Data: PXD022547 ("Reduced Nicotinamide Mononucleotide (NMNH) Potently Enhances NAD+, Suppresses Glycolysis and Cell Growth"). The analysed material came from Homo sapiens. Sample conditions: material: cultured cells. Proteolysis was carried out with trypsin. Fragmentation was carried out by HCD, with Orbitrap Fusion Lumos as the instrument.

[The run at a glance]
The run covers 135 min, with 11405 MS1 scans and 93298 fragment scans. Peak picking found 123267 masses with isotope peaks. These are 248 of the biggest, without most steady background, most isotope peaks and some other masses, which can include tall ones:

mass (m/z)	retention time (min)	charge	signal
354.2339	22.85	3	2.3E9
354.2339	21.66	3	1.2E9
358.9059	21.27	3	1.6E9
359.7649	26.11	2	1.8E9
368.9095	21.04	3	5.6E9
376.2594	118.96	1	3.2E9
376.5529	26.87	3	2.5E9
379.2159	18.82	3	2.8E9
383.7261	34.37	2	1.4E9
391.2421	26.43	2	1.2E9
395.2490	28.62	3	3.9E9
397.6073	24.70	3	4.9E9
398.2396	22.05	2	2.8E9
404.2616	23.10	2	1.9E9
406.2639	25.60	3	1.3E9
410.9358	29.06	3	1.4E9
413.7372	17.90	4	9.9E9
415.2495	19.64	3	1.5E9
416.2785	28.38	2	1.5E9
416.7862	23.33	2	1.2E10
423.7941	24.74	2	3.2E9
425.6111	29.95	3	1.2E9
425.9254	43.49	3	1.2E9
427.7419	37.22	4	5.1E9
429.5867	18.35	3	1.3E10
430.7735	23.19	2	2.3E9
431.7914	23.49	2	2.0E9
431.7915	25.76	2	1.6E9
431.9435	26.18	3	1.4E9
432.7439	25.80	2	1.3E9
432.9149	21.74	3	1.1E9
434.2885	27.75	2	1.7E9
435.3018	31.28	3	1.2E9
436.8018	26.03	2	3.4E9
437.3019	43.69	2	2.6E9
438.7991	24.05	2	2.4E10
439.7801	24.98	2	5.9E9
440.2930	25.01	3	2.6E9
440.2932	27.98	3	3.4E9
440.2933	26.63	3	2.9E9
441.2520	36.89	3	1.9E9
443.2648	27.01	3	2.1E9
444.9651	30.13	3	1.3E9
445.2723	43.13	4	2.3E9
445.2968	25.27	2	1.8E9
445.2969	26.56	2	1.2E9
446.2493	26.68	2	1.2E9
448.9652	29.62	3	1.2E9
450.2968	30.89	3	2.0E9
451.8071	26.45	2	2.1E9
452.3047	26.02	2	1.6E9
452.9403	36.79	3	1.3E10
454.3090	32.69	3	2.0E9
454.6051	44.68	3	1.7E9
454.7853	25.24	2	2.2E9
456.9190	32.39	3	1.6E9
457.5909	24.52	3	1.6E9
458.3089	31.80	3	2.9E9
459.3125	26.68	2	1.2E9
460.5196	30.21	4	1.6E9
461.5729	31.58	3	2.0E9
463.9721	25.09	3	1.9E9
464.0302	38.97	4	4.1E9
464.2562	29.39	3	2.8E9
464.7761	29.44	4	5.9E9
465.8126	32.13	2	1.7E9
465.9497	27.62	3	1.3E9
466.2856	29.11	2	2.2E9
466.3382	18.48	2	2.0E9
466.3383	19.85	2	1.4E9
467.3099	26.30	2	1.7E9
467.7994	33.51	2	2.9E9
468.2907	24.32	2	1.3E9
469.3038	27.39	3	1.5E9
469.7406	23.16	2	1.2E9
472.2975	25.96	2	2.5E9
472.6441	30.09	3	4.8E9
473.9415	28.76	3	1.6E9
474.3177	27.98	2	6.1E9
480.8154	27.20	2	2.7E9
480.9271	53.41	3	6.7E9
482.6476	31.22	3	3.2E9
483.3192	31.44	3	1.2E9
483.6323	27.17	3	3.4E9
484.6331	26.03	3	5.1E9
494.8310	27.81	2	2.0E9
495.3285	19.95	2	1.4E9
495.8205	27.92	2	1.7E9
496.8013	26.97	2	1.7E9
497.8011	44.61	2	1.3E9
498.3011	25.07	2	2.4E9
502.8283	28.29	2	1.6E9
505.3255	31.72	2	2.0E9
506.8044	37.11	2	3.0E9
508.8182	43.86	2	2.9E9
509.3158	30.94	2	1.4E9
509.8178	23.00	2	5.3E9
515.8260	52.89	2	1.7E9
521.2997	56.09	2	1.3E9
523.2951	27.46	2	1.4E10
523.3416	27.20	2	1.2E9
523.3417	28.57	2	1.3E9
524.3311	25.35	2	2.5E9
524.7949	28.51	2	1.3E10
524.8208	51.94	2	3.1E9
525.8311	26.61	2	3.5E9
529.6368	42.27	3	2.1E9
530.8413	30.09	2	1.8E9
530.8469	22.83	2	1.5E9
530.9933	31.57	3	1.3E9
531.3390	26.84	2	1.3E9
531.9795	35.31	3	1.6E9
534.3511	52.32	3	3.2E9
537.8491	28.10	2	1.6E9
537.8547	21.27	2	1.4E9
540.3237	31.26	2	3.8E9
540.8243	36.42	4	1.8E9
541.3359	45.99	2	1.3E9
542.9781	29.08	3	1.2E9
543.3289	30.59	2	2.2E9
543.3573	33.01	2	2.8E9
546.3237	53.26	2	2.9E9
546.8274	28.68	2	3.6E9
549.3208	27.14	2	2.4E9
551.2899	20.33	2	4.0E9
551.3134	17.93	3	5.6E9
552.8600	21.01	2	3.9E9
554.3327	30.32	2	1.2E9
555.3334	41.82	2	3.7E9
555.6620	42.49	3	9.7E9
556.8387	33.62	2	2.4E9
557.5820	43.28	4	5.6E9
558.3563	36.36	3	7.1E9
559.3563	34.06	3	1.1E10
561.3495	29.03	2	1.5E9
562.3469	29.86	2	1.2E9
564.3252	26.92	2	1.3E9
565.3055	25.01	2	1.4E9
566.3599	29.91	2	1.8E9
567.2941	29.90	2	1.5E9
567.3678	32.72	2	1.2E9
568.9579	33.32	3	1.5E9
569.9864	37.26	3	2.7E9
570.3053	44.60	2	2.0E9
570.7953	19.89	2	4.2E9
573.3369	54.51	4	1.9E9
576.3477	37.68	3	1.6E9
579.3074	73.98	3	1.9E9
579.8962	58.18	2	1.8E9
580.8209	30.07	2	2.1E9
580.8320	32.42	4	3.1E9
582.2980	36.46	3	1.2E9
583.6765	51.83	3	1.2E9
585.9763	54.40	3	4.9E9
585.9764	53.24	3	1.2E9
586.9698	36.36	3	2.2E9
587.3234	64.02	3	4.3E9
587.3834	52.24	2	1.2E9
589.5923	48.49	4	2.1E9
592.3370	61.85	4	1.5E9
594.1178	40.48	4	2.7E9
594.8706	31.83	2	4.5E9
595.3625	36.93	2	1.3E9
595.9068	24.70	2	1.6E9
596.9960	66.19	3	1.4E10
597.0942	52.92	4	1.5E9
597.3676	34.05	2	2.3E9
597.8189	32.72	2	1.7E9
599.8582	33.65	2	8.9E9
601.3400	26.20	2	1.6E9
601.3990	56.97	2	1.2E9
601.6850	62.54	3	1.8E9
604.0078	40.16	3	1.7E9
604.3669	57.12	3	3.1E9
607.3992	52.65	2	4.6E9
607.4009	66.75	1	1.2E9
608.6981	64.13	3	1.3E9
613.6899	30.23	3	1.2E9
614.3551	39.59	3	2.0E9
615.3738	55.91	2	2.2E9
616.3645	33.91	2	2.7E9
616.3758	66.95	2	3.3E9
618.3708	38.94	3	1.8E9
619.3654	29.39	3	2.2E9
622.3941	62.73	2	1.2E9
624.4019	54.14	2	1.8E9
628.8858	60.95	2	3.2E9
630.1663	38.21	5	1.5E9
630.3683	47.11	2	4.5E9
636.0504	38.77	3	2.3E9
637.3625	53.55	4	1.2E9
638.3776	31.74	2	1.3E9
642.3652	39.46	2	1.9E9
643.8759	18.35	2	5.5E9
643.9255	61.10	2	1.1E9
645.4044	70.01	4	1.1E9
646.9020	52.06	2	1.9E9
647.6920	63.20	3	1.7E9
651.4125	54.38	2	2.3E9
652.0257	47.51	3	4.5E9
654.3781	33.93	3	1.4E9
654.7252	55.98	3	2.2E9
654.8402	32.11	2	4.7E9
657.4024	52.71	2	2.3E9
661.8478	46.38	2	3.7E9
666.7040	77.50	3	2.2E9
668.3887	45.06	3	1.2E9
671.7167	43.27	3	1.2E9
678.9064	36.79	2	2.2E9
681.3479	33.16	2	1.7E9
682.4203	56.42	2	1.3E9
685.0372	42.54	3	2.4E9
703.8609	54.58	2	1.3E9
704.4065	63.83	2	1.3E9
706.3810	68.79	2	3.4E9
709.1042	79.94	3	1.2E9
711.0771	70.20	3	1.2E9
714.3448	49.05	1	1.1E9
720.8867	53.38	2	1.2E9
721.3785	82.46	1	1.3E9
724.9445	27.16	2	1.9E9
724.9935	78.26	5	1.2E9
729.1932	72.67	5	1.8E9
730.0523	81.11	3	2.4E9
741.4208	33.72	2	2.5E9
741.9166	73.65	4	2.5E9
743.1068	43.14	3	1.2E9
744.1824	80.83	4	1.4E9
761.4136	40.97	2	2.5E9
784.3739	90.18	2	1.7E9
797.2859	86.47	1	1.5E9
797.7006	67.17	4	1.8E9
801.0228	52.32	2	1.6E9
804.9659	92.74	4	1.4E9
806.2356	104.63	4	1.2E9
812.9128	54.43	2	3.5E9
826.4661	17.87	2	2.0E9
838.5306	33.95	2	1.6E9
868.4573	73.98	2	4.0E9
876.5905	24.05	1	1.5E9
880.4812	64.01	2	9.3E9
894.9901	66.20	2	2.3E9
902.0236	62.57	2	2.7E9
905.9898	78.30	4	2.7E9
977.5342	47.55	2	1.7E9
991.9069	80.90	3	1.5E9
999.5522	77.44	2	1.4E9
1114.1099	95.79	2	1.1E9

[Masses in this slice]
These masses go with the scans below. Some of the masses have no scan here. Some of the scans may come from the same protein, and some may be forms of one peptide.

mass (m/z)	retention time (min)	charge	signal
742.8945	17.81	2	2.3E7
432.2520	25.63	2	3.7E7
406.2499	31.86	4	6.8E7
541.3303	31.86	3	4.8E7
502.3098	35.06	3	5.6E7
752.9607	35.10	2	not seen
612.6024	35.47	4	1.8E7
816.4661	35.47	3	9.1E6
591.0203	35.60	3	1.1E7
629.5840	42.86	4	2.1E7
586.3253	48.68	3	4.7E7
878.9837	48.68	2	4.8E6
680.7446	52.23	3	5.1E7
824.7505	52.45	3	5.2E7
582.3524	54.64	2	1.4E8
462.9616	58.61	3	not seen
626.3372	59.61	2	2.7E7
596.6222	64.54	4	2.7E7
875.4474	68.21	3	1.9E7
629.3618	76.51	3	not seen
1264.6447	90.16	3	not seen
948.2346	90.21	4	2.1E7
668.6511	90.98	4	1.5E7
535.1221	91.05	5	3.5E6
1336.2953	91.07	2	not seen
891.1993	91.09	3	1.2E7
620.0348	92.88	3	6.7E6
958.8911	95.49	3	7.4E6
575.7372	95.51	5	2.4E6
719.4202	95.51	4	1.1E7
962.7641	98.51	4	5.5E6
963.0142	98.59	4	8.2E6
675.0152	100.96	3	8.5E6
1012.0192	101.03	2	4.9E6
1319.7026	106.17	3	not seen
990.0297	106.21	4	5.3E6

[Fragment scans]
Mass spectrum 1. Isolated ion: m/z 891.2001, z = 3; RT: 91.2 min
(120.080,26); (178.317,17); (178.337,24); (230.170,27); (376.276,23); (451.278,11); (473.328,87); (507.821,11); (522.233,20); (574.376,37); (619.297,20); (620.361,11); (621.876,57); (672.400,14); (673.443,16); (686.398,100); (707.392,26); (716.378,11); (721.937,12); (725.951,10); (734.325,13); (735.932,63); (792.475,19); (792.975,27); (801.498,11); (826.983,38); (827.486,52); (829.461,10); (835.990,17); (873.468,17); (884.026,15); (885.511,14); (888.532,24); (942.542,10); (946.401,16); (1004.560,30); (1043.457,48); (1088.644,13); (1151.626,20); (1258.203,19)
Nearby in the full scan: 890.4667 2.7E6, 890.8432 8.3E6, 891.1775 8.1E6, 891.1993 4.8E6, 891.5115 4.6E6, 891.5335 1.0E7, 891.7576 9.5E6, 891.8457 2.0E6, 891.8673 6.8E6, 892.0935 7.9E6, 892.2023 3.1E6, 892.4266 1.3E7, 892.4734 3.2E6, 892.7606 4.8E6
Putative peptide: (+229.16)-AK(+229.16)NEILDEVISLSQVTPK(+229.16) - secure
Source protein: Dynamin-like GTPase OPA1, mitochondrial (OPA1, O60313)
What each peak is: intact tag at 230.170; y1 at 376.276; b4++ at 451.278; y2 at 473.328; b5++ at 507.821; y3 at 574.376; b7++ at 621.876; y4 at 673.443; b8++ at 686.398; b9++ at 735.932; b10++ at 792.475; b10++ iso1 at 792.975; y5 at 801.498; b11-H2O++ at 826.983; b11-H2O++ iso1 at 827.486; b11++ at 835.990; b12-NH3++ at 884.026; y6 at 888.532; y8 at 1088.644
Likely also present: (+229.16)-YNLSPSIFFC(+57.02)ATPPDDGNLC(+57.02)R (3+, m/z 891.76): y5 at 619.297; b3 at 620.361; b4 at 707.392; y6 at 734.325; y8 at 946.401; b7 at 1004.560; y9 at 1043.457; b8 at 1151.626

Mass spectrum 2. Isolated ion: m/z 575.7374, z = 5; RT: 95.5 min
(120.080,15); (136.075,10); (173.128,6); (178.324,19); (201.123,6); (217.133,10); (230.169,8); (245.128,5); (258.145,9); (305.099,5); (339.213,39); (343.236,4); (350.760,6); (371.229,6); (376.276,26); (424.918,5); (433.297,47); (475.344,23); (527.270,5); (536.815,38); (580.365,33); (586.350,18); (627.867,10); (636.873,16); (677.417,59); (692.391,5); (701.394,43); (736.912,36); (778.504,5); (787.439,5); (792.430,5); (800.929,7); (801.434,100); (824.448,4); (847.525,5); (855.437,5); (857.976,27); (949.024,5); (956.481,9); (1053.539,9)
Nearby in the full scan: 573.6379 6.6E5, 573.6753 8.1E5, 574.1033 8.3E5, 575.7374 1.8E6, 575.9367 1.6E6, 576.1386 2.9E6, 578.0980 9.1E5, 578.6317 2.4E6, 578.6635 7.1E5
Putative peptide: (+229.16)-K(+229.16)IPC(+57.02)DVTEAEIISLGLPFGK(+229.16) - secure
Source protein: Polypyrimidine tract-binding protein 3 (PTBP3, O95758)
What each peak is: immonium F at 120.080; VT-CO internal at 173.128; VT internal at 201.123; PF-CO internal at 217.133; intact tag at 230.169; PF internal at 245.128; SLG internal at 258.145; y4++ at 339.213; b2++ at 350.760; ISLG internal at 371.229; y1 at 376.276; y2 at 433.297; b5++ at 536.815; y3 at 580.365; b6++ at 586.350; b7-H2O++ at 627.867; b7++ at 636.873; y4 at 677.417; b8-H2O++ at 692.391; b8++ at 701.394; b9++ at 736.912; b10-H2O++ at 792.430; b10++ at 801.434; y6 at 847.525; b11++ at 857.976; b13-H2O++ at 949.024

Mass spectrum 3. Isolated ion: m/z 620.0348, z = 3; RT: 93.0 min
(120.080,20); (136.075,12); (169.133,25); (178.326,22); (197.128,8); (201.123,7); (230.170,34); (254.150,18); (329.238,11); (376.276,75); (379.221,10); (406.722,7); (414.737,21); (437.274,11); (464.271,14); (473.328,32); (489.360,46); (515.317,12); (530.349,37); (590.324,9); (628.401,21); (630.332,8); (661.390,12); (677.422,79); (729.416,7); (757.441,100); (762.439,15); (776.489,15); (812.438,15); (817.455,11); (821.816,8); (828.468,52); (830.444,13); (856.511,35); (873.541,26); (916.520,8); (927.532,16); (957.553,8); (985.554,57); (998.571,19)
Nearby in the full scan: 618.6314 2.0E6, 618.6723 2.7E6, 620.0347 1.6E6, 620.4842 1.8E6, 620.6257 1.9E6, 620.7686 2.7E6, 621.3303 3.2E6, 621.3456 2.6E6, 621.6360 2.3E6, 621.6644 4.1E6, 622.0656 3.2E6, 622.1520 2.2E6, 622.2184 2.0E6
Putative peptide: (+229.16)-VWLEVEPVGMLK(+229.16) - secure
Source protein: Cell surface glycoprotein MUC18 (MCAM, P43121)
What each peak is: PV-CO internal at 169.133; PV internal at 197.128; intact tag at 230.170; PVG internal at 254.150; b1 at 329.238; y1 at 376.276; y6++ at 437.274; y2 at 489.360; b2 at 515.317; b3 at 628.401; y4 at 677.422; b4 at 757.441; y5 at 776.489; b5 at 856.511; y6 at 873.541; a6 at 957.553; b6 at 985.554

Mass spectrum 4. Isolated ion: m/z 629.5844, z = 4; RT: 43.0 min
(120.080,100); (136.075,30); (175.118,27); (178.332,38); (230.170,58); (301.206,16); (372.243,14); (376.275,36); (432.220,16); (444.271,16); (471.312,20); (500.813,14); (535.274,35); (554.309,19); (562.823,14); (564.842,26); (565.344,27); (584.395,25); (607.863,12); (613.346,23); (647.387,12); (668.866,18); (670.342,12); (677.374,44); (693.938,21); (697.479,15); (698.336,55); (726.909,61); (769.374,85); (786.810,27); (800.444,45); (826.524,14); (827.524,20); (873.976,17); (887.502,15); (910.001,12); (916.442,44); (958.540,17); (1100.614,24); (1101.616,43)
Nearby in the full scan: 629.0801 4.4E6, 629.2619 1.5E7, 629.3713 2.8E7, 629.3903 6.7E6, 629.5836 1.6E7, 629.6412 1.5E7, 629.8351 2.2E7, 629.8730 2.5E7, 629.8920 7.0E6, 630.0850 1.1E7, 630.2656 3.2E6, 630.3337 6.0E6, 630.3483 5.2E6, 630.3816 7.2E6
Putative peptide: DLESLDRSFNGLLTMYQRK(+229.16) - uncertain
Source protein: Laminin subunit beta-3 (LAMB3, Q13751), if the peptide is right
What each peak is: immonium F at 120.080; immonium Y at 136.075; intact tag at 230.170; y1 at 376.275; y10++ at 726.909; y11++ at 800.444; b8 at 916.442

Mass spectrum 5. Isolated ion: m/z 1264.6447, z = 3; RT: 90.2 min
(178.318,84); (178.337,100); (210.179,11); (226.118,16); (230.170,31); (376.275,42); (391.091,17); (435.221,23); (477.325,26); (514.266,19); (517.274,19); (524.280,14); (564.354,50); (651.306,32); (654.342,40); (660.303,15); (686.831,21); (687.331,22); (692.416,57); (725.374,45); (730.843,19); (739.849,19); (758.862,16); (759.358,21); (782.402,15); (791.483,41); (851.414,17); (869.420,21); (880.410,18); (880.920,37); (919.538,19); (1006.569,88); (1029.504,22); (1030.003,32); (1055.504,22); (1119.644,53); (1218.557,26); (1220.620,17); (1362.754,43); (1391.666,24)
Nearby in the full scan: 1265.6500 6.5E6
Putative peptide: (+229.16)-EASHAGSWYTASGPQLNAQLEGWLSQVQSTK(+229.16) at M+2 - probable
Source protein: Protein MEMO1 (MEMO1, Q9Y316)
What each peak is: PQ internal at 226.118; intact tag at 230.170; y1 at 376.275; b7++ at 435.221; y2 at 477.325; b3 at 517.274; PQLNA internal at 524.280; y3 at 564.354; b10-H2O++ at 651.306; b4 at 654.342; b10++ at 660.303; b11-H2O++ at 686.831; b11-H2O++ iso1 at 687.331; y4 at 692.416; b5 at 725.374; b13-H2O++ at 758.862; b13-H2O++ iso1 at 759.358; b6 at 782.402; y5 at 791.483; b7-H2O at 851.414; b7 at 869.420; b15++ at 880.410; y6 at 919.538; y7 at 1006.569; b18++ at 1029.504; b18++ iso1 at 1030.003; b8 at 1055.504; y8 at 1119.644; b9 at 1218.557; y10 at 1362.754

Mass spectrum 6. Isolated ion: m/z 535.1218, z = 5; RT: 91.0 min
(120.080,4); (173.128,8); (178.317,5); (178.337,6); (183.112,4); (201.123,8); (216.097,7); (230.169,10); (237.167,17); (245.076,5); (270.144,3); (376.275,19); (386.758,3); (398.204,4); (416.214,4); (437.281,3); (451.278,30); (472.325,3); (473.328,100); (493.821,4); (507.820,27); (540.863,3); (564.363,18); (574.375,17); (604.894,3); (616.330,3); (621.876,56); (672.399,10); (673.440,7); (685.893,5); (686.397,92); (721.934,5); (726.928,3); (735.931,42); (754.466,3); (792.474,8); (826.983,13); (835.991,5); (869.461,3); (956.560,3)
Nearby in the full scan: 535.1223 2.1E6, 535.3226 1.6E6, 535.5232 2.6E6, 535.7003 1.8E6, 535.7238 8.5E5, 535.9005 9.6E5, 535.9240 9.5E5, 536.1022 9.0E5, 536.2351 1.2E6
Same neutral mass as scan 1, in a different charge state and at about the same time. Recurring here: that scan's b8++, b9++, b10++, b11++, y1, y2, y3 and y4.
Putative peptide: (+229.16)-AK(+229.16)NEILDEVISLSQVTPK(+229.16) - secure
Source protein: Dynamin-like GTPase OPA1, mitochondrial (OPA1, O60313)
What each peak is: IS-CO internal at 173.128; IS-H2O internal at 183.112; IS internal at 201.123; SQ internal at 216.097; intact tag at 230.169; y2++ at 237.167; DE internal at 245.076; y1 at 376.275; b3++ at 386.758; SLSQ internal at 416.214; b4++ at 451.278; y2 at 473.328; b5++ at 507.820; b6++ at 564.363; y3 at 574.375; b7++ at 621.876; y4 at 673.440; b8++ at 686.397; b9-H2O++ at 726.928; b9++ at 735.931; b10++ at 792.474; b11-H2O++ at 826.983; b11++ at 835.991

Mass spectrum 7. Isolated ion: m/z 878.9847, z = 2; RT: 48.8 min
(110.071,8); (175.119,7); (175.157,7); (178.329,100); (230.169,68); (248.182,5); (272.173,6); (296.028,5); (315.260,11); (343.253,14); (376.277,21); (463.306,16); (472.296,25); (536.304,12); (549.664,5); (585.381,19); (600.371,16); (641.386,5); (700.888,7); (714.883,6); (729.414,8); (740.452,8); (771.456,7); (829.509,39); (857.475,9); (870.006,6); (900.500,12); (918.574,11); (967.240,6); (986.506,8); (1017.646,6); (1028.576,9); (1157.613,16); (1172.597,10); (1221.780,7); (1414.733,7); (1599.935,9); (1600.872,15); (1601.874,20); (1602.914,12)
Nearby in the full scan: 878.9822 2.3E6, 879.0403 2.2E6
Putative peptide: (+229.16)-IELWEQEHSK(+229.16) - secure
Source protein: Protein regulator of cytokinesis 1 (PRC1, O43663)
What each peak is: immonium H at 110.071; intact tag at 230.169; a1 at 315.260; b1 at 343.253; y1 at 376.277; y2 at 463.306; b2 at 472.296; b3 at 585.381; y3 at 600.371; y4 at 729.414; b4 at 771.456; y5 at 857.475; b5 at 900.500; y6 at 986.506; b6 at 1028.576; b7 at 1157.613; y7 at 1172.597; y9 at 1414.733

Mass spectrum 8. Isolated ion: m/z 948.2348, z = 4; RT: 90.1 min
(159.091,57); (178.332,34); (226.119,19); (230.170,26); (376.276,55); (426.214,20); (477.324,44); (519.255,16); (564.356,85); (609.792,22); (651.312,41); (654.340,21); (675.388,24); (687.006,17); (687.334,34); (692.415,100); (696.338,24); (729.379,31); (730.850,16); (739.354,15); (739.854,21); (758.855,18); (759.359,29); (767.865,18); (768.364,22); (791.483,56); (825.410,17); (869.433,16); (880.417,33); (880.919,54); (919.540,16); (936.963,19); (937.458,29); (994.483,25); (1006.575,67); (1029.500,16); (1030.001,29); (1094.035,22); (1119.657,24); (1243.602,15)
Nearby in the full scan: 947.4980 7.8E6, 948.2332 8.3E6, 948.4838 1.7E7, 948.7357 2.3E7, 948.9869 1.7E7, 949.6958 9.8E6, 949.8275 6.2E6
Putative peptide: (+229.16)-EASHAGSWYTASGPQLNAQLEGWLSQVQSTK(+229.16) - secure
Source protein: Protein MEMO1 (MEMO1, Q9Y316)
What each peak is: immonium W at 159.091; PQ internal at 226.119; intact tag at 230.170; y1 at 376.276; b7-H2O++ at 426.214; y2 at 477.324; b8-H2O++ at 519.255; y3 at 564.356; b9++ at 609.792; b10-H2O++ at 651.312; b4 at 654.340; y4-NH3 at 675.388; y4 at 692.415; b12++ at 739.354; b12++ iso1 at 739.854; b13-H2O++ at 758.855; b13-H2O++ iso1 at 759.359; b13++ at 767.865; b13++ iso1 at 768.364; y5 at 791.483; b7 at 869.433; b15++ at 880.417; b15++ iso1 at 880.919; y6 at 919.540; b16++ at 936.963; b16++ iso1 at 937.458; y7 at 1006.575; b18++ at 1029.500; b18++ iso1 at 1030.001; y8 at 1119.657

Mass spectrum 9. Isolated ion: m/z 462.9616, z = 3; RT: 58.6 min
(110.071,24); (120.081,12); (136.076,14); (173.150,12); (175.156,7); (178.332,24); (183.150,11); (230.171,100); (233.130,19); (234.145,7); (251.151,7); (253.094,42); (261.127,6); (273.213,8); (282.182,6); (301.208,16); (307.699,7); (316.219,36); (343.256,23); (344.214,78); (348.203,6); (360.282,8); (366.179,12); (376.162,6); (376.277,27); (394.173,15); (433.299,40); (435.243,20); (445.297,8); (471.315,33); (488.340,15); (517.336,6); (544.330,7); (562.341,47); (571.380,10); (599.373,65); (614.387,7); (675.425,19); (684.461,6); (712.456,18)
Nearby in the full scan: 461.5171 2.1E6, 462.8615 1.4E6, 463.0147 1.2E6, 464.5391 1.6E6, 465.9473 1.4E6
Putative peptide: (+229.16)-IQQIIEGK(+229.16) - secure
Source protein: Dynamin-like GTPase OPA1, mitochondrial (OPA1, O60313)
What each peak is: intact tag at 230.171; b1 at 343.256; y1 at 376.277; y2 at 433.299; b2 at 471.315; y3-H2O at 544.330; y3 at 562.341; a3 at 571.380; b3 at 599.373; y4 at 675.425; a4 at 684.461; b4 at 712.456

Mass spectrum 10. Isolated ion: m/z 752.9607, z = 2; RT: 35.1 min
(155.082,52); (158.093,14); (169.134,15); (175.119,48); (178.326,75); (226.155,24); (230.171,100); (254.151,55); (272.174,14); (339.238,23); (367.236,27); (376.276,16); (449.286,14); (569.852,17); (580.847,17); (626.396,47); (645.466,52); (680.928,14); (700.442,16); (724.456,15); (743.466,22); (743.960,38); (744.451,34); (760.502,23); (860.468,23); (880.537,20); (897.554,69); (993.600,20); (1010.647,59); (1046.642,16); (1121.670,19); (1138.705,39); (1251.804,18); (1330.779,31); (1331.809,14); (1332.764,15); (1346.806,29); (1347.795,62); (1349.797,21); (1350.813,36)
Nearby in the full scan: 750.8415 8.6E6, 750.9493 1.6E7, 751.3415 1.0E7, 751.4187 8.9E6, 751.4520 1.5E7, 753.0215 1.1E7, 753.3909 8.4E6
Putative peptide: GPVLQLHDLK(+229.16)R - secure
Source protein: Cell surface glycoprotein MUC18 (MCAM, P43121)
What each peak is: b2 at 155.082; y1-NH3 at 158.093; y1 at 175.119; a3 at 226.155; intact tag at 230.171; b3 at 254.151; b4 at 367.236; y5++ at 449.286; y7++ at 569.852; y8++ at 626.396; y3 at 645.466; y10++ at 724.456; y4-NH3 at 743.466; precursor-H2O++ at 743.960; precursor-NH3++ at 744.451; y4 at 760.502; b8 at 860.468; y5-NH3 at 880.537; y5 at 897.554; y6-NH3 at 993.600; y6 at 1010.647; y7-NH3 at 1121.670; y7 at 1138.705; y8 at 1251.804

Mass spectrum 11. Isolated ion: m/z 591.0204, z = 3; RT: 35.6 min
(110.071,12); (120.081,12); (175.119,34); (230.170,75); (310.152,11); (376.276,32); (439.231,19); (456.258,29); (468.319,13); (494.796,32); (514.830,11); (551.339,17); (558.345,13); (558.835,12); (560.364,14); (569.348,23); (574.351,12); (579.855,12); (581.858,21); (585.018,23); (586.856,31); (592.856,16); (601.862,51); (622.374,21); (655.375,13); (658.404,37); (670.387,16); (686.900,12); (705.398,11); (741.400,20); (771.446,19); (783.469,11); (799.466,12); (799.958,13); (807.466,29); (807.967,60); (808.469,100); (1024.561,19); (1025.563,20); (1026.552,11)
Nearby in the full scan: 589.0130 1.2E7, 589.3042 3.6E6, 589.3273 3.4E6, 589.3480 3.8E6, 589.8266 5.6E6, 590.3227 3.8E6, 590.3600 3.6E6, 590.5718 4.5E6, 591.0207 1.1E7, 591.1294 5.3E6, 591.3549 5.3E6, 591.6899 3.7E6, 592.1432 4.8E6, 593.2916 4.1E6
Putative peptide: (+229.16)-SGK(+229.16)QEITLPPSR - probable
Source protein: Cell surface glycoprotein MUC18 (MCAM, P43121)
What each peak is: y1 at 175.119; intact tag at 230.170; y4-NH3 at 439.231; y4 at 456.258; b5++ at 494.796; b6++ at 551.339; precursor-H2O+++ at 585.018; b7-H2O++ at 592.856; b7++ at 601.862; b8++ at 658.404; y6 at 670.387; y7 at 783.469

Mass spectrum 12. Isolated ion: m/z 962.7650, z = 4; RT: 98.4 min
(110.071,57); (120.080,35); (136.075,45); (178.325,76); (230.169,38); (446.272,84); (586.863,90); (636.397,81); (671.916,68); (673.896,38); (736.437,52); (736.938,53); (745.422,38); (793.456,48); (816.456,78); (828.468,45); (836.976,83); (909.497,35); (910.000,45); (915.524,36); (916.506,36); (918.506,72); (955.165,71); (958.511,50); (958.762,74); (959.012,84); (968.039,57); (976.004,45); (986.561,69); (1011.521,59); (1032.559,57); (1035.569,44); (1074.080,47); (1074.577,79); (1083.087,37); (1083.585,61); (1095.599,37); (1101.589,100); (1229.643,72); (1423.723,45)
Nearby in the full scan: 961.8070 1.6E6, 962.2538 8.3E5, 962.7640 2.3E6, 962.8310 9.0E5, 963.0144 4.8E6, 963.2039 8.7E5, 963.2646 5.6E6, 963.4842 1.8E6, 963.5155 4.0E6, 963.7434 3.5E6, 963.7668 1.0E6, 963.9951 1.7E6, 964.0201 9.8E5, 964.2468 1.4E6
Putative peptide: (+229.16)-SVK(+229.16)VWNVAENSYVETLFGHQDAVAALDALSR - secure
Source protein: U3 small nucleolar RNA-interacting protein 2 (RRP9, O43818)
What each peak is: immonium H at 110.071; immonium F at 120.080; immonium Y at 136.075; intact tag at 230.169; y4 at 446.272; b6++ at 586.863; b7++ at 636.397; b8++ at 671.916; b9++ at 736.437; b9++ iso1 at 736.938; y7 at 745.422; b10++ at 793.456; y8 at 816.456; b11-NH3++ at 828.468; b11++ at 836.976; b12-H2O++ at 909.497; b12-NH3++ at 910.000; y9 at 915.524; b12++ at 918.506; precursor-NH3++++ at 958.511; precursor-NH3++++ iso1 at 958.762; precursor-NH3++++ iso2 at 959.012; b13++ at 968.039; y10 at 986.561; b14++ at 1032.559; b15-H2O++ at 1074.080; b15-NH3++ at 1074.577; b15++ at 1083.087; y11-H2O at 1083.585; y11 at 1101.589; y12 at 1229.643; y14 at 1423.723

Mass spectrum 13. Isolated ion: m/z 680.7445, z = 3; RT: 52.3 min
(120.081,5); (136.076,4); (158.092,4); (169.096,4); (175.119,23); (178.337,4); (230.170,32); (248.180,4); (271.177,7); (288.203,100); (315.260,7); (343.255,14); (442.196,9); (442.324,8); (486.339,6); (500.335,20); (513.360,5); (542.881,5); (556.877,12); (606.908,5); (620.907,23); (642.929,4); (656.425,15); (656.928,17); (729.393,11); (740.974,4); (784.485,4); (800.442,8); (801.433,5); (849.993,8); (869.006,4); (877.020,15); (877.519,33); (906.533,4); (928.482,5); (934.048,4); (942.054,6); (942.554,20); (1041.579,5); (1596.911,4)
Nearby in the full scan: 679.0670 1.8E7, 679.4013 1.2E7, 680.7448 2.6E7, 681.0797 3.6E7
Putative peptide: (+229.16)-LVAK(+229.16)EIQAPASADIR - secure
Source protein: U3 small nucleolar RNA-interacting protein 2 (RRP9, O43818)
What each peak is: y1-NH3 at 158.092; AP internal at 169.096; y1 at 175.119; intact tag at 230.170; y2-NH3 at 271.177; y2 at 288.203; a1 at 315.260; b1 at 343.255; PASAD internal at 442.196; b2 at 442.324; b5++ at 500.335; b3 at 513.360; b6++ at 556.877; b7++ at 620.907; b8++ at 656.425; b8++ iso1 at 656.928; y7 at 729.393; b13++ at 877.020; y9 at 928.482; y10 at 1041.579

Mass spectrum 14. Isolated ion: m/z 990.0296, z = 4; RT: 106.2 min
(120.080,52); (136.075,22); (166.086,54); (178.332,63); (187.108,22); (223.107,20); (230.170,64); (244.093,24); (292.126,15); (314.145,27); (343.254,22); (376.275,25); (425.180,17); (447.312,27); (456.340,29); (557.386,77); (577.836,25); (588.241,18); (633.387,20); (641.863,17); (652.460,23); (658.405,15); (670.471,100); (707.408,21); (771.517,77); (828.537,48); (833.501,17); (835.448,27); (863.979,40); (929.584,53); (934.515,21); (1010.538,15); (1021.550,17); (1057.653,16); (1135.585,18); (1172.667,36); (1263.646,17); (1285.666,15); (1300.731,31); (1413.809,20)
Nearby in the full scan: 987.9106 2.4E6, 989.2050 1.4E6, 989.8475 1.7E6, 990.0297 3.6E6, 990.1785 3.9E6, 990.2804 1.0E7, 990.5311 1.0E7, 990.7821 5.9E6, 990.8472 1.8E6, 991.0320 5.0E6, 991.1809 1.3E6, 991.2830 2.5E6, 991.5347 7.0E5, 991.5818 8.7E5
Putative peptide: (+229.16)-IITITGTQDQIQNAQYLLQNSVK(+229.16)QYADVEGF - probable
Source protein: Isoform 2 of Heterogeneous nuclear ribonucleoprotein K (HNRNPK, P61978-2) (or a close relative)
What each peak is: immonium F at 120.080; immonium Y at 136.075; y1 at 166.086; SV internal at 187.108; y2 at 223.107; intact tag at 230.170; QD internal at 244.093; QNA internal at 314.145; b1 at 343.254; b2 at 456.340; b3 at 557.386; b4-H2O at 652.460; NSVK(+229.16) internal at 658.405; b4 at 670.471; b5 at 771.517; b6 at 828.537; b7 at 929.584; b8 at 1057.653; b9 at 1172.667; y20-H2O++ at 1263.646; y9 at 1285.666; b10 at 1300.731; b11 at 1413.809

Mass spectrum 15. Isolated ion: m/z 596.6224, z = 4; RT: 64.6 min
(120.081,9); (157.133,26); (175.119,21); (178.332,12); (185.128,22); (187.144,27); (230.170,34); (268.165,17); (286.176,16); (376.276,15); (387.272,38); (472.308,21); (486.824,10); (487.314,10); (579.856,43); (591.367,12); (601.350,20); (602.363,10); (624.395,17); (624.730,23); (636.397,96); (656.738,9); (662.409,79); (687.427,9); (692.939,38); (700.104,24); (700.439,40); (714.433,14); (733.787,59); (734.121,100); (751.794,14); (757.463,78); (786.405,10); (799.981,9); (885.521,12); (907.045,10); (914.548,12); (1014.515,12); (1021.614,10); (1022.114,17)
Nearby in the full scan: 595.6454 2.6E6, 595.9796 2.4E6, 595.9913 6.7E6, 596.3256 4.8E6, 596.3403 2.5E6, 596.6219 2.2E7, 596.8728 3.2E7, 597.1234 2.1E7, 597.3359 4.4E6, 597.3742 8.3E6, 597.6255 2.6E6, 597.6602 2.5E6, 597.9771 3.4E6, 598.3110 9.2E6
Putative peptide: (+42.01)-VK(+229.16)LAAK(+229.16)C(+57.02)ILADPAVGK(+229.16) - uncertain
Source protein: Isoform 2 of Intraflagellar transport protein 27 homolog (IFT27, Q9BW83-2), if the peptide is right
What each peak is: intact tag at 230.170; y1 at 376.276; b7++ at 636.397; b8++ at 692.939

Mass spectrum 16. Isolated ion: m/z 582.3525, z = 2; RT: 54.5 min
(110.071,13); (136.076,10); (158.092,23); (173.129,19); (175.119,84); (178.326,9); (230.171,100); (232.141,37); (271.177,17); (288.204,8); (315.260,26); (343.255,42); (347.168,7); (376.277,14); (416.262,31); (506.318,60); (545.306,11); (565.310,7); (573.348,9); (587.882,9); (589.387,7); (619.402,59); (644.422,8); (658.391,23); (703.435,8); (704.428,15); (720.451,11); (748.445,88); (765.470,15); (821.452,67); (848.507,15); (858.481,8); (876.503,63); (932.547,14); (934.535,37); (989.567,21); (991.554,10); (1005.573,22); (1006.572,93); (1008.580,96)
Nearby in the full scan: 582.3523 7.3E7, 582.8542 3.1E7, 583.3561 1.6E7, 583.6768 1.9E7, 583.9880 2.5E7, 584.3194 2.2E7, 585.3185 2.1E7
Putative peptide: (+229.16)-LYLEQLR - secure
Source protein: U3 small nucleolar RNA-interacting protein 2 (RRP9, O43818)
What each peak is: immonium Y at 136.076; y1-NH3 at 158.092; y1 at 175.119; intact tag at 230.171; y2-NH3 at 271.177; y2 at 288.204; a1 at 315.260; b1 at 343.255; y3 at 416.262; b2 at 506.318; y4 at 545.306; precursor-H2O++ at 573.348; b3 at 619.402; y5 at 658.391; a4 at 720.451; b4 at 748.445; y6 at 821.452; a5 at 848.507; b5 at 876.503

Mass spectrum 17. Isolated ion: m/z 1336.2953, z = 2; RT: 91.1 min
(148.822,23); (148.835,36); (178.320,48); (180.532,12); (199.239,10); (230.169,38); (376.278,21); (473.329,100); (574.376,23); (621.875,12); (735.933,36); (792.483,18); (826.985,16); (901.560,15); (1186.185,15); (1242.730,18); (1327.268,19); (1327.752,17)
The same neutral mass as scan 1, in a different charge state and at about the same time. Recurring here: that scan's b9++, b10++, y1, y2 and y3.
Putative peptide: (+229.16)-AK(+229.16)NEILDEVISLSQVTPK(+229.16) - probable
Source protein: Dynamin-like GTPase OPA1, mitochondrial (OPA1, O60313)
What each peak is: intact tag at 230.169; y1 at 376.278; y2 at 473.329; y3 at 574.376; b9++ at 735.933; b10++ at 792.483; b11-H2O++ at 826.985; b4 at 901.560; y17++ at 1186.185; b7 at 1242.730; precursor-H2O++ at 1327.268

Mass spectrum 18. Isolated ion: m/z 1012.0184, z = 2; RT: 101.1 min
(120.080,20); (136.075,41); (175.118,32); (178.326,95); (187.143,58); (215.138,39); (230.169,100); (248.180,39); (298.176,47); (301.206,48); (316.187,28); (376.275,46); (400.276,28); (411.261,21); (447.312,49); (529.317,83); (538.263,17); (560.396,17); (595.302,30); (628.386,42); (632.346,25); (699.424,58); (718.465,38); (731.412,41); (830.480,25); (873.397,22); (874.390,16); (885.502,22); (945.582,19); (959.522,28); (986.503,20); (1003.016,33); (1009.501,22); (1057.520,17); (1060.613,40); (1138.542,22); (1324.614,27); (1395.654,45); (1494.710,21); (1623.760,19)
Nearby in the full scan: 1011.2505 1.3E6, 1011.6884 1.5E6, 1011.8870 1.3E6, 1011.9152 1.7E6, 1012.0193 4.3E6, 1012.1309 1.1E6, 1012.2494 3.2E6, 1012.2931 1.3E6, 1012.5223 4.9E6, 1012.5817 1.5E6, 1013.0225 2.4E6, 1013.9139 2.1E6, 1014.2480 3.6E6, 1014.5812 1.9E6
Putative peptide: (+229.16)-AVEVAWETLQEEFSR - secure
Source protein: Dynamin-like GTPase OPA1, mitochondrial (OPA1, O60313)
What each peak is: immonium F at 120.080; y1 at 175.118; intact tag at 230.169; b1 at 301.206; b2 at 400.276; b3 at 529.317; y4 at 538.263; b4 at 628.386; b5 at 699.424; b6 at 885.502; precursor-H2O++ at 1003.016; y8 at 1009.501; y9 at 1138.542; y10 at 1324.614; y11 at 1395.654; y12 at 1494.710; y13 at 1623.760

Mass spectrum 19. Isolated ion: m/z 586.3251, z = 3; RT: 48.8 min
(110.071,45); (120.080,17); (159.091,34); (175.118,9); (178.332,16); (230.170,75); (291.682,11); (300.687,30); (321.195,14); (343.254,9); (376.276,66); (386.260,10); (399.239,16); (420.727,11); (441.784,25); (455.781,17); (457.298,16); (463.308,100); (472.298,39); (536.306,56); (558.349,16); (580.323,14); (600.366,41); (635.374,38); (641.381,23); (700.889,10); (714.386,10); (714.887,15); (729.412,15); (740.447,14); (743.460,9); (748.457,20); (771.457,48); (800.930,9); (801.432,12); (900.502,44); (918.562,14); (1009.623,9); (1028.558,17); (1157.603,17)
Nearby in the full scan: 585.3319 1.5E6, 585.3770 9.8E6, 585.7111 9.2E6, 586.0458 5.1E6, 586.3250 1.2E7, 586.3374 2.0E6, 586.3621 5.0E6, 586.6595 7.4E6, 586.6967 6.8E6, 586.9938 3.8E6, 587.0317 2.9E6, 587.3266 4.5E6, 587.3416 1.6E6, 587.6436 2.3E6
The same neutral mass as scan 7, in a different charge state and at about the same time. Shared peaks include that scan's b4, b5, b6, b7, y1, y2, y3 and y4.
Putative peptide: (+229.16)-IELWEQEHSK(+229.16) - secure
Source protein: Protein regulator of cytokinesis 1 (PRC1, O43663)
What each peak is: immonium H at 110.071; immonium W at 159.091; intact tag at 230.170; y3-H2O++ at 291.682; y3++ at 300.687; b1 at 343.254; y1 at 376.276; y5-NH3++ at 420.727; y2 at 463.308; b2 at 472.298; precursor-H2O+++ at 580.323; y3 at 600.366; y4 at 729.412; a4 at 743.460; b4 at 771.457; b5 at 900.502; b6 at 1028.558; b7 at 1157.603

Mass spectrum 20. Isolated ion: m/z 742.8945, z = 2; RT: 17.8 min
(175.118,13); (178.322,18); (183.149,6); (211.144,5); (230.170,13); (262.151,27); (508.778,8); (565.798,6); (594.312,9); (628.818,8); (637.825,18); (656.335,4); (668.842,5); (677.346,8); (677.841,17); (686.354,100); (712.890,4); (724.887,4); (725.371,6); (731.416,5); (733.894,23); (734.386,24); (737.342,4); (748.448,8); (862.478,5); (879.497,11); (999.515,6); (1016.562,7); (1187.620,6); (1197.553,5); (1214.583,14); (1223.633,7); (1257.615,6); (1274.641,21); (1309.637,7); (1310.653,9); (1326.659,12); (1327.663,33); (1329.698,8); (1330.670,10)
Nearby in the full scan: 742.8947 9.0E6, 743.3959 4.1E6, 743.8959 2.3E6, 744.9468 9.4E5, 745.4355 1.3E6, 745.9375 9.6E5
Putative peptide: LPSGNHMK(+229.16)ESR - secure
Source protein: Cell surface glycoprotein MUC18 (MCAM, P43121)
What each peak is: y1 at 175.118; a2 at 183.149; b2 at 211.144; intact tag at 230.170; y2 at 262.151; y6++ at 508.778; y7++ at 565.798; y8++ at 594.312; y9-H2O++ at 628.818; y9++ at 637.825; y10-H2O++ at 677.346; y10-NH3++ at 677.841; y10++ at 686.354; y4-NH3 at 731.416; precursor-H2O++ at 733.894; precursor-NH3++ at 734.386; b7 at 737.342; y4 at 748.448; y5-NH3 at 862.478; y5 at 879.497; y6-NH3 at 999.515; y6 at 1016.562; y8 at 1187.620; b9 at 1223.633; y9-NH3 at 1257.615; y9 at 1274.641; b10 at 1310.653

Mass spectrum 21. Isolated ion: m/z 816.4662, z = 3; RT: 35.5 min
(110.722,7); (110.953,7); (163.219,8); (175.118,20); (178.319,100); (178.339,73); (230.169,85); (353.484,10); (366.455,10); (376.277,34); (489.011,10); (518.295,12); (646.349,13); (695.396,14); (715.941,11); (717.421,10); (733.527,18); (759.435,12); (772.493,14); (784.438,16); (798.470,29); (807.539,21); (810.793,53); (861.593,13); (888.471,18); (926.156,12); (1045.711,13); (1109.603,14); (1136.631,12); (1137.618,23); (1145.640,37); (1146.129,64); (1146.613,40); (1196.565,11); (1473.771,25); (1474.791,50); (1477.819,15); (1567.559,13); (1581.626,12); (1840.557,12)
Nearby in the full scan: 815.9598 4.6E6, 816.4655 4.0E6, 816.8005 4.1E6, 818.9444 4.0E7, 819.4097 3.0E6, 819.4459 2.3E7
Putative peptide: C(+57.02)K(+229.16)QLEEEQQALQK(+229.16)K(+229.16) - secure
Source protein: Tropomyosin beta chain (TPM2, P07951)
What each peak is: intact tag at 230.169; y1 at 376.277; b2 at 518.295; b3 at 646.349; y8++ at 715.941; y2 at 733.527; b4 at 759.435; precursor-NH3+++ at 810.793; y3 at 861.593; b5 at 888.471; y5 at 1045.711

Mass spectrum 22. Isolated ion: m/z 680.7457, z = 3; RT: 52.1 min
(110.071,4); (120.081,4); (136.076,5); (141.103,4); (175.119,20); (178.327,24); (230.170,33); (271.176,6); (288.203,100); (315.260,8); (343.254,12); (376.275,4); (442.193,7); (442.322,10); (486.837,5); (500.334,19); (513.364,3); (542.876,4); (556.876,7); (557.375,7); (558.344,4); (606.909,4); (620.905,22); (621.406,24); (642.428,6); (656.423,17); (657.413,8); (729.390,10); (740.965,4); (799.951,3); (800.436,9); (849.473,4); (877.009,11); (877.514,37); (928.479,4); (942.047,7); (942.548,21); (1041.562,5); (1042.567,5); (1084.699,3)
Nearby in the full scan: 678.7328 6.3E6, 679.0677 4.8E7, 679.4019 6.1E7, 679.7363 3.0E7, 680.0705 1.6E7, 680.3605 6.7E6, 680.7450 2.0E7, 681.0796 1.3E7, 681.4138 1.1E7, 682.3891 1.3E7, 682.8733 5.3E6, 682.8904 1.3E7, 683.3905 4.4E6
The same precursor as scan 13 and at about the same time. Recurring here: scan 13's b7++, b8++, b13++, y1, y2, y7, y9 and y10.
Putative peptide: (+229.16)-LVAK(+229.16)EIQAPASADIR - secure
Source protein: U3 small nucleolar RNA-interacting protein 2 (RRP9, O43818)
What each peak is: y1 at 175.119; intact tag at 230.170; y2-NH3 at 271.176; y2 at 288.203; a1 at 315.260; b1 at 343.254; PASAD internal at 442.193; b2 at 442.322; b5++ at 500.334; b3 at 513.364; b6++ at 556.876; b6++ iso1 at 557.375; AK(+229.16)E internal at 558.344; b7++ at 620.905; b7++ iso1 at 621.406; b8++ at 656.423; VAK(+229.16)E internal at 657.413; y7 at 729.390; y13++ at 799.951; b13++ at 877.009; y9 at 928.479; y10 at 1041.562; y10 iso1 at 1042.567

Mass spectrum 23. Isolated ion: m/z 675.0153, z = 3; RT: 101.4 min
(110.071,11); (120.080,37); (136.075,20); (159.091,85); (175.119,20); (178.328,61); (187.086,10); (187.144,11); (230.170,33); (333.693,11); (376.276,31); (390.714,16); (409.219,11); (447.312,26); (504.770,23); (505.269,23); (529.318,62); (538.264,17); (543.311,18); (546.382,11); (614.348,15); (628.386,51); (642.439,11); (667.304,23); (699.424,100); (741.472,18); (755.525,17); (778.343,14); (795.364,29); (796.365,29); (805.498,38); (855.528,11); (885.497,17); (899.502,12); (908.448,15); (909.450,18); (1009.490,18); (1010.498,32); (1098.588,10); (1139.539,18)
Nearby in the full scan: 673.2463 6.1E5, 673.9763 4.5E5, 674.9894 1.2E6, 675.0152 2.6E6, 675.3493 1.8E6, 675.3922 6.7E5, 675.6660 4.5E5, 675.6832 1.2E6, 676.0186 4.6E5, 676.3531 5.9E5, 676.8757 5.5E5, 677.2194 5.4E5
The same neutral mass as scan 18, at another charge and at about the same time. The peaks in common include scan 18's b3, b4, b5, b6, y1, y4 and y8.
Putative peptide: (+229.16)-AVEVAWETLQEEFSR - secure
Source protein: Dynamin-like GTPase OPA1, mitochondrial (OPA1, O60313)
What each peak is: immonium F at 120.080; immonium W at 159.091; y1 at 175.119; intact tag at 230.170; y3 at 409.219; b3 at 529.318; y4 at 538.264; b4 at 628.386; y5 at 667.304; b5 at 699.424; y6-NH3 at 778.343; y6 at 795.364; y6 iso1 at 796.365; b6 at 885.497; y7 at 908.448; y8 at 1009.490

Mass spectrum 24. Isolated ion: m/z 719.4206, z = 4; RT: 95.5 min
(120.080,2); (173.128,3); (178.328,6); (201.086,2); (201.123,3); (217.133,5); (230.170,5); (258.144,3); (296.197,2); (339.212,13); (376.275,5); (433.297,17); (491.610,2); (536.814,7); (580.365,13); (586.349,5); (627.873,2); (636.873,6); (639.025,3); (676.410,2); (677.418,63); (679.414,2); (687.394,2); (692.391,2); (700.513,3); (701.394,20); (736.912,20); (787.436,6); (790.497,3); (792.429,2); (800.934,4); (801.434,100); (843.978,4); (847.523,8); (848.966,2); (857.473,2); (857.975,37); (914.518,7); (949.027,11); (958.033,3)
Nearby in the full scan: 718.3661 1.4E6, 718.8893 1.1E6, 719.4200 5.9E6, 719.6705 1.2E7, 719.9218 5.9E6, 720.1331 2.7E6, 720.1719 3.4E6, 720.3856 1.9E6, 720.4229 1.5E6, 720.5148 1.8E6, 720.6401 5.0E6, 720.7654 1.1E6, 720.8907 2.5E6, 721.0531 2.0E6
Same neutral mass as scan 2, at another charge and at about the same time. The peaks in common include that scan's b10++, b11++, y1, y2, y3, y4, y4++ and y6.
Putative peptide: (+229.16)-K(+229.16)IPC(+57.02)DVTEAEIISLGLPFGK(+229.16) - secure
Source protein: Polypyrimidine tract-binding protein 3 (PTBP3, O95758)
What each peak is: immonium F at 120.080; VT-CO internal at 173.128; EA internal at 201.086; VT internal at 201.123; intact tag at 230.170; SLG internal at 258.144; y4++ at 339.212; y1 at 376.275; y2 at 433.297; b5++ at 536.814; y3 at 580.365; b6++ at 586.349; b7-H2O++ at 627.873; b7++ at 636.873; y4 at 677.418; b8-H2O++ at 692.391; b2 at 700.513; b8++ at 701.394; b9++ at 736.912; y5 at 790.497; b10-H2O++ at 792.429; b10++ at 801.434; y14-NH3++ at 843.978; y6 at 847.523; b11-H2O++ at 848.966; b11++ at 857.975; b12++ at 914.518; b13-H2O++ at 949.027; b13++ at 958.033

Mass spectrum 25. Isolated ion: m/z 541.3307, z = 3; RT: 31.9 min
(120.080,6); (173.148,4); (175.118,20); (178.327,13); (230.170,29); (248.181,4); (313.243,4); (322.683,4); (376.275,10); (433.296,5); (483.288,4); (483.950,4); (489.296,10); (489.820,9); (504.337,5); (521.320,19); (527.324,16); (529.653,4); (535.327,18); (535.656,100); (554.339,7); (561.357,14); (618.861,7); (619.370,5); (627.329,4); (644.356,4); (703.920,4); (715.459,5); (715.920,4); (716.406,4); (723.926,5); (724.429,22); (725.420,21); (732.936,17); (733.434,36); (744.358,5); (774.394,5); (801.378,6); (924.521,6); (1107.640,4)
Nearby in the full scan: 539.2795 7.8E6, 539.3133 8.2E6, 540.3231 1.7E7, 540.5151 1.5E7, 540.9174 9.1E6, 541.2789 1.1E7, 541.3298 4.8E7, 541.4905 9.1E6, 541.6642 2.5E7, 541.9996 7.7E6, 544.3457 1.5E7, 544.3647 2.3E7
Putative peptide: (+229.16)-REEFVSIK(+229.16)R - secure
Source protein: Protein regulator of cytokinesis 1 (PRC1, O43663)
What each peak is: immonium F at 120.080; y1 at 175.118; intact tag at 230.170; b3++ at 322.683; y6++ at 489.820; precursor-H2O+++ at 535.327; precursor-NH3+++ at 535.656; y7++ at 554.339; y8++ at 618.861; b3-NH3 at 627.329; b3 at 644.356; y4-NH3 at 715.459; b8-NH3++ at 715.920; b8++ at 724.429; b4-NH3 at 774.394

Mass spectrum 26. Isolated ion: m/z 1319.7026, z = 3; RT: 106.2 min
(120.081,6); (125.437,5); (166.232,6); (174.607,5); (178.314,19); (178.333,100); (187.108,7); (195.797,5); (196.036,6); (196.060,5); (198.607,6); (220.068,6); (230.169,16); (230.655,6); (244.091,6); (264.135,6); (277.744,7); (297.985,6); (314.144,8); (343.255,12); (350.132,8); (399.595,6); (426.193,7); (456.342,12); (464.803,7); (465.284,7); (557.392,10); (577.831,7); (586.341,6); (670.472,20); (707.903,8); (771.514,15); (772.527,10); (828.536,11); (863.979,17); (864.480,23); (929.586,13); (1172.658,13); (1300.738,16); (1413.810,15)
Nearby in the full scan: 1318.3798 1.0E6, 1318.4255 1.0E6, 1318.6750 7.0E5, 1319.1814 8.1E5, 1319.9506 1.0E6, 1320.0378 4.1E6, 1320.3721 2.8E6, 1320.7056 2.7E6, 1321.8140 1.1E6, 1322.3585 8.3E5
Same neutral mass as scan 14, in a different charge state and at about the same time. Recurring here: that scan's b3, b4, b5, b6, b7, b9, b10 and b11.
Putative peptide: (+229.16)-IITITGTQDQIQNAQYLLQNSVK(+229.16)QYADVEGF - probable
Source protein: Isoform 2 of Heterogeneous nuclear ribonucleoprotein K (HNRNPK, P61978-2) (or a close relative)
What each peak is: immonium F at 120.081; intact tag at 230.169; QNA internal at 314.144; b1 at 343.255; YAD internal at 350.132; b2 at 456.342; b3 at 557.392; b4 at 670.472; b5 at 771.514; b6 at 828.536; b7 at 929.586; b9 at 1172.658; b10 at 1300.738; b11 at 1413.810

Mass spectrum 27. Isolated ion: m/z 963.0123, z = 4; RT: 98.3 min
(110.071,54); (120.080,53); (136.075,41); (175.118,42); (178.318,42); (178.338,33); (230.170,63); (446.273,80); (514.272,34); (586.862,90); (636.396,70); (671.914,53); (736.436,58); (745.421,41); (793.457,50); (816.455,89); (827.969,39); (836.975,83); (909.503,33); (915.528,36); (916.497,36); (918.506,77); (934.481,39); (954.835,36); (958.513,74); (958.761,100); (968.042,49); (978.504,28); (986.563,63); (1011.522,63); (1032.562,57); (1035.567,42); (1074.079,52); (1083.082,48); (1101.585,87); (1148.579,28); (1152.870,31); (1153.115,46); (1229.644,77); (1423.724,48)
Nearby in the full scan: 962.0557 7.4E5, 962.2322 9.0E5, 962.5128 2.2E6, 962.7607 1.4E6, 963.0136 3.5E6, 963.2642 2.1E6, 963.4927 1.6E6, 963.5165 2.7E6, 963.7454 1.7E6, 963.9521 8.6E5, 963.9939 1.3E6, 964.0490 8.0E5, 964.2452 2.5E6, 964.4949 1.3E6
Putative peptide: (+229.16)-SVK(+229.16)VWNVAENSYVETLFGHQDAVAALDALSR at M+1 - secure
Source protein: U3 small nucleolar RNA-interacting protein 2 (RRP9, O43818)
What each peak is: immonium H at 110.071; immonium F at 120.080; immonium Y at 136.075; y1 at 175.118; intact tag at 230.170; y4 at 446.273; b6++ at 586.862; b7++ at 636.396; b8++ at 671.914; b9++ at 736.436; y7 at 745.421; b10++ at 793.457; y8 at 816.455; b11-H2O++ at 827.969; b11++ at 836.975; b12-H2O++ at 909.503; y9 at 915.528; b20+++ at 916.497; b12++ at 918.506; b21+++ at 954.835; precursor-NH3++++ at 958.513; precursor-NH3++++ iso1 at 958.761; b13++ at 968.042; b22+++ at 978.504; y10 at 986.563; b23+++ at 1011.522; b14++ at 1032.562; b15-H2O++ at 1074.079; b15++ at 1083.082; y11 at 1101.585; y12 at 1229.644; y14 at 1423.724

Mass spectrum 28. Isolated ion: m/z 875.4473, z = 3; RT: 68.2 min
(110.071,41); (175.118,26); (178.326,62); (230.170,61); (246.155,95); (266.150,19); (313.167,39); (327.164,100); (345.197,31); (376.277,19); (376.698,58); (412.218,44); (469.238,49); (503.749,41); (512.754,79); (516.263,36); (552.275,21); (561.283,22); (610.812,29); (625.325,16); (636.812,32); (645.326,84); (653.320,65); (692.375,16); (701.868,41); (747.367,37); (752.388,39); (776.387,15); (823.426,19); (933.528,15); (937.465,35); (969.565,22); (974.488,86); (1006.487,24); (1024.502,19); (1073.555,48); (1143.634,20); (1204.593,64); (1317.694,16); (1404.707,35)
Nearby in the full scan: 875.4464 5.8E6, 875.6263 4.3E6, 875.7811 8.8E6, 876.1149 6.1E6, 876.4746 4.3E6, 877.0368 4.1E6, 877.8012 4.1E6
Putative peptide: no reliable match

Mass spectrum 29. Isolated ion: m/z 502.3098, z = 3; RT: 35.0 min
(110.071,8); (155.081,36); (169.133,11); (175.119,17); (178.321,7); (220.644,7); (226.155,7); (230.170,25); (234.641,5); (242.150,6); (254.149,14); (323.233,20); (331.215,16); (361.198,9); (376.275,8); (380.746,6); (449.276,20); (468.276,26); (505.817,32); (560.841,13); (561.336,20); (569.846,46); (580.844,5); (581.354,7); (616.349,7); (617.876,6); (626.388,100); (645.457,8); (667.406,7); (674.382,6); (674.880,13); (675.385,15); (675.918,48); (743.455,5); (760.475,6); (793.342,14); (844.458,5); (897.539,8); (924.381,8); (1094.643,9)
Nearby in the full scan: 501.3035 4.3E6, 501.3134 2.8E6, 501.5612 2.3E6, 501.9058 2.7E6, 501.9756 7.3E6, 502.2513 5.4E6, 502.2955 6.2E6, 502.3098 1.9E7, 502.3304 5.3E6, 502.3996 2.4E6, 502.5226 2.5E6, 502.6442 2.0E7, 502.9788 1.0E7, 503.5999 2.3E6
Same neutral mass as scan 10, in a different charge state and at about the same time. Recurring here: that scan's b2, b3, y1, y3, y5, y5++, y7++ and y8++.
Putative peptide: GPVLQLHDLK(+229.16)R - secure
Source protein: Cell surface glycoprotein MUC18 (MCAM, P43121)
What each peak is: immonium H at 110.071; b2 at 155.081; y1 at 175.119; a3 at 226.155; intact tag at 230.170; LQ internal at 242.150; b3 at 254.149; y3++ at 323.233; y4++ at 380.746; y5++ at 449.276; y6++ at 505.817; y7-H2O++ at 560.841; y7-NH3++ at 561.336; y7++ at 569.846; y8-NH3++ at 617.876; y8++ at 626.388; y3 at 645.457; y9-NH3++ at 667.406; y9++ at 675.918; y4-NH3 at 743.455; y5 at 897.539

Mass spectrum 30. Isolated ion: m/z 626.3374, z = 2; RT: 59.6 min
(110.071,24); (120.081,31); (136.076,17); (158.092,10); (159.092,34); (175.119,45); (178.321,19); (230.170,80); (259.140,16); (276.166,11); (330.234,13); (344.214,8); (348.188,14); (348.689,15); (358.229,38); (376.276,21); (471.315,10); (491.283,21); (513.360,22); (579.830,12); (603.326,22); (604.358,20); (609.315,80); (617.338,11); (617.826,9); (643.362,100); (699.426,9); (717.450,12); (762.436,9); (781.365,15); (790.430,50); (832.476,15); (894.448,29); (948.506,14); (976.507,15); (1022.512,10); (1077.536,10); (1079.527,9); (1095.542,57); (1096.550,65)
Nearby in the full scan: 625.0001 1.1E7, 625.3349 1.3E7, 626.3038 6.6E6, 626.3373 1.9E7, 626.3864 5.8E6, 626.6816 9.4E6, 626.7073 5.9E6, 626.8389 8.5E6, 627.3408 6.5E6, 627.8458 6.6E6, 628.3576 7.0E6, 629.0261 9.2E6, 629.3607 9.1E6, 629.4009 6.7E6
Putative peptide: (+229.16)-QLGDFWTR - secure
Source protein: Laminin subunit beta-3 (LAMB3, Q13751)
What each peak is: immonium F at 120.081; y1-NH3 at 158.092; immonium W at 159.092; y1 at 175.119; intact tag at 230.170; y2-NH3 at 259.140; y2 at 276.166; a1 at 330.234; b1 at 358.229; b2 at 471.315; y4 at 609.315; precursor-H2O++ at 617.338; precursor-NH3++ at 617.826; b4 at 643.362; a5 at 762.436; y6 at 781.365; b5 at 790.430; y7 at 894.448; b6 at 976.507

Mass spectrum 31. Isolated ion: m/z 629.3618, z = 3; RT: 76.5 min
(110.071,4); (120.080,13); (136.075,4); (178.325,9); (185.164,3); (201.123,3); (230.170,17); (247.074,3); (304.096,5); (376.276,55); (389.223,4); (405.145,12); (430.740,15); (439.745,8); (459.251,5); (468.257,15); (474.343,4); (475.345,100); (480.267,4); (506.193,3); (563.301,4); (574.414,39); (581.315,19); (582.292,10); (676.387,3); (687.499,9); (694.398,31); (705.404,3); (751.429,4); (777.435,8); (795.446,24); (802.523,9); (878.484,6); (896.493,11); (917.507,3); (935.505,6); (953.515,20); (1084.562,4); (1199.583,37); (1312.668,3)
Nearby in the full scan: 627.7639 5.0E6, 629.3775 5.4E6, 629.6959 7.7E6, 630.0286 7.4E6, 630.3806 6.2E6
Putative peptide: (+229.16)-SYTLTTGMDLVVK(+229.16) - secure
Source protein: Isoform 2 of Intraflagellar transport protein 27 homolog (IFT27, Q9BW83-2) (or a close relative)
What each peak is: immonium Y at 136.075; intact tag at 230.170; MD internal at 247.074; GMD internal at 304.096; y1 at 376.276; TGMD internal at 405.145; y2 at 475.345; b2 at 480.267; b3-H2O at 563.301; y3 at 574.414; b3 at 581.315; b4-H2O at 676.387; y4 at 687.499; b4 at 694.398; b5-H2O at 777.435; b5 at 795.446; y5 at 802.523; b6-H2O at 878.484; b6 at 896.493; b7-H2O at 935.505; b7 at 953.515; b8 at 1084.562; b9 at 1199.583; b10 at 1312.668

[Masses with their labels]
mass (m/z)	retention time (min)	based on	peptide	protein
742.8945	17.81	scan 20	LPSGNHMK(+229.16)ESR	MCAM
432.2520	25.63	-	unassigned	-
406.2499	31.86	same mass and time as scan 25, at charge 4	(+229.16)-REEFVSIK(+229.16)R	PRC1
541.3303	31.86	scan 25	(+229.16)-REEFVSIK(+229.16)R	PRC1
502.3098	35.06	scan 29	GPVLQLHDLK(+229.16)R	MCAM
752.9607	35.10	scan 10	GPVLQLHDLK(+229.16)R	MCAM
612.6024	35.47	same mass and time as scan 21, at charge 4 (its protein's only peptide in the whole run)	C(+57.02)K(+229.16)QLEEEQQALQK(+229.16)K(+229.16)	TPM2 (rests on one peptide)
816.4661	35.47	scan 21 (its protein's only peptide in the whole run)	C(+57.02)K(+229.16)QLEEEQQALQK(+229.16)K(+229.16)	TPM2 (rests on one peptide)
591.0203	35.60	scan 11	(+229.16)-SGK(+229.16)QEITLPPSR	MCAM
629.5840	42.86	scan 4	DLESLDRSFNGLLTMYQRK(+229.16) (only a guess)	LAMB3, if the peptide is right
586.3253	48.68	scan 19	(+229.16)-IELWEQEHSK(+229.16)	PRC1
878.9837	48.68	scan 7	(+229.16)-IELWEQEHSK(+229.16)	PRC1
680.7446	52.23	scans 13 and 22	(+229.16)-LVAK(+229.16)EIQAPASADIR	RRP9
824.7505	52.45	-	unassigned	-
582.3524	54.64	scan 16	(+229.16)-LYLEQLR	RRP9
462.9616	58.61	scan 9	(+229.16)-IQQIIEGK(+229.16)	OPA1
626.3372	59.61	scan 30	(+229.16)-QLGDFWTR	LAMB3
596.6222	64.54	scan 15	(+42.01)-VK(+229.16)LAAK(+229.16)C(+57.02)ILADPAVGK(+229.16) (only a guess)	IFT27, if the peptide is right
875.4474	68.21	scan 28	unassigned	-
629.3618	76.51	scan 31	(+229.16)-SYTLTTGMDLVVK(+229.16)	IFT27 (or a close relative)
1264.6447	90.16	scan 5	(+229.16)-EASHAGSWYTASGPQLNAQLEGWLSQVQSTK(+229.16) at M+2	MEMO1
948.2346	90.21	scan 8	(+229.16)-EASHAGSWYTASGPQLNAQLEGWLSQVQSTK(+229.16)	MEMO1
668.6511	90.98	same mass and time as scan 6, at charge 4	(+229.16)-AK(+229.16)NEILDEVISLSQVTPK(+229.16)	OPA1
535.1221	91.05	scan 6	(+229.16)-AK(+229.16)NEILDEVISLSQVTPK(+229.16)	OPA1
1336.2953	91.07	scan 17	(+229.16)-AK(+229.16)NEILDEVISLSQVTPK(+229.16)	OPA1
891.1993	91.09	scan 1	(+229.16)-AK(+229.16)NEILDEVISLSQVTPK(+229.16)	OPA1
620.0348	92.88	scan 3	(+229.16)-VWLEVEPVGMLK(+229.16)	MCAM
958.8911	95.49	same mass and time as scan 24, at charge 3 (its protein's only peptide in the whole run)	(+229.16)-K(+229.16)IPC(+57.02)DVTEAEIISLGLPFGK(+229.16)	PTBP3 (rests on one peptide)
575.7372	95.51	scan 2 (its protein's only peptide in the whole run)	(+229.16)-K(+229.16)IPC(+57.02)DVTEAEIISLGLPFGK(+229.16)	PTBP3 (rests on one peptide)
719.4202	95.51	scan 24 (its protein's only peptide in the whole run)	(+229.16)-K(+229.16)IPC(+57.02)DVTEAEIISLGLPFGK(+229.16)	PTBP3 (rests on one peptide)
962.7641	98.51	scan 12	(+229.16)-SVK(+229.16)VWNVAENSYVETLFGHQDAVAALDALSR	RRP9
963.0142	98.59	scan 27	(+229.16)-SVK(+229.16)VWNVAENSYVETLFGHQDAVAALDALSR at M+1	RRP9
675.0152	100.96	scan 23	(+229.16)-AVEVAWETLQEEFSR	OPA1
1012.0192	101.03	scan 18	(+229.16)-AVEVAWETLQEEFSR	OPA1
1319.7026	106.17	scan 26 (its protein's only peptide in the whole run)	(+229.16)-IITITGTQDQIQNAQYLLQNSVK(+229.16)QYADVEGF	HNRNPK (or a close relative) (rests on one peptide)
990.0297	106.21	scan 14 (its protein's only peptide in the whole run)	(+229.16)-IITITGTQDQIQNAQYLLQNSVK(+229.16)QYADVEGF	HNRNPK (or a close relative) (rests on one peptide)

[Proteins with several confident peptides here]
- Scans 1, 6, 9, 17, 18 and 23: 3 peptides of Dynamin-like GTPase OPA1, mitochondrial (OPA1, O60313). These scans cover residues 482-489, 597-614 and 669-683 of its 960 residues.
- Scans 3, 10, 11, 20 and 29: 4 peptides of Cell surface glycoprotein MUC18 (MCAM, P43121). These scans cover residues 229-239, 252-263, 389-399 and 593-604 of its 646 residues.
- Scans 7, 19 and 25: 2 peptides of Protein regulator of cytokinesis 1 (PRC1, O43663). These scans cover residues 171-179 and 410-419 of its 620 residues.
- Scans 12, 13, 16, 22 and 27: 3 peptides of U3 small nucleolar RNA-interacting protein 2 (RRP9, O43818). These scans cover residues 85-91, 126-140 and 264-294 of its 475 residues.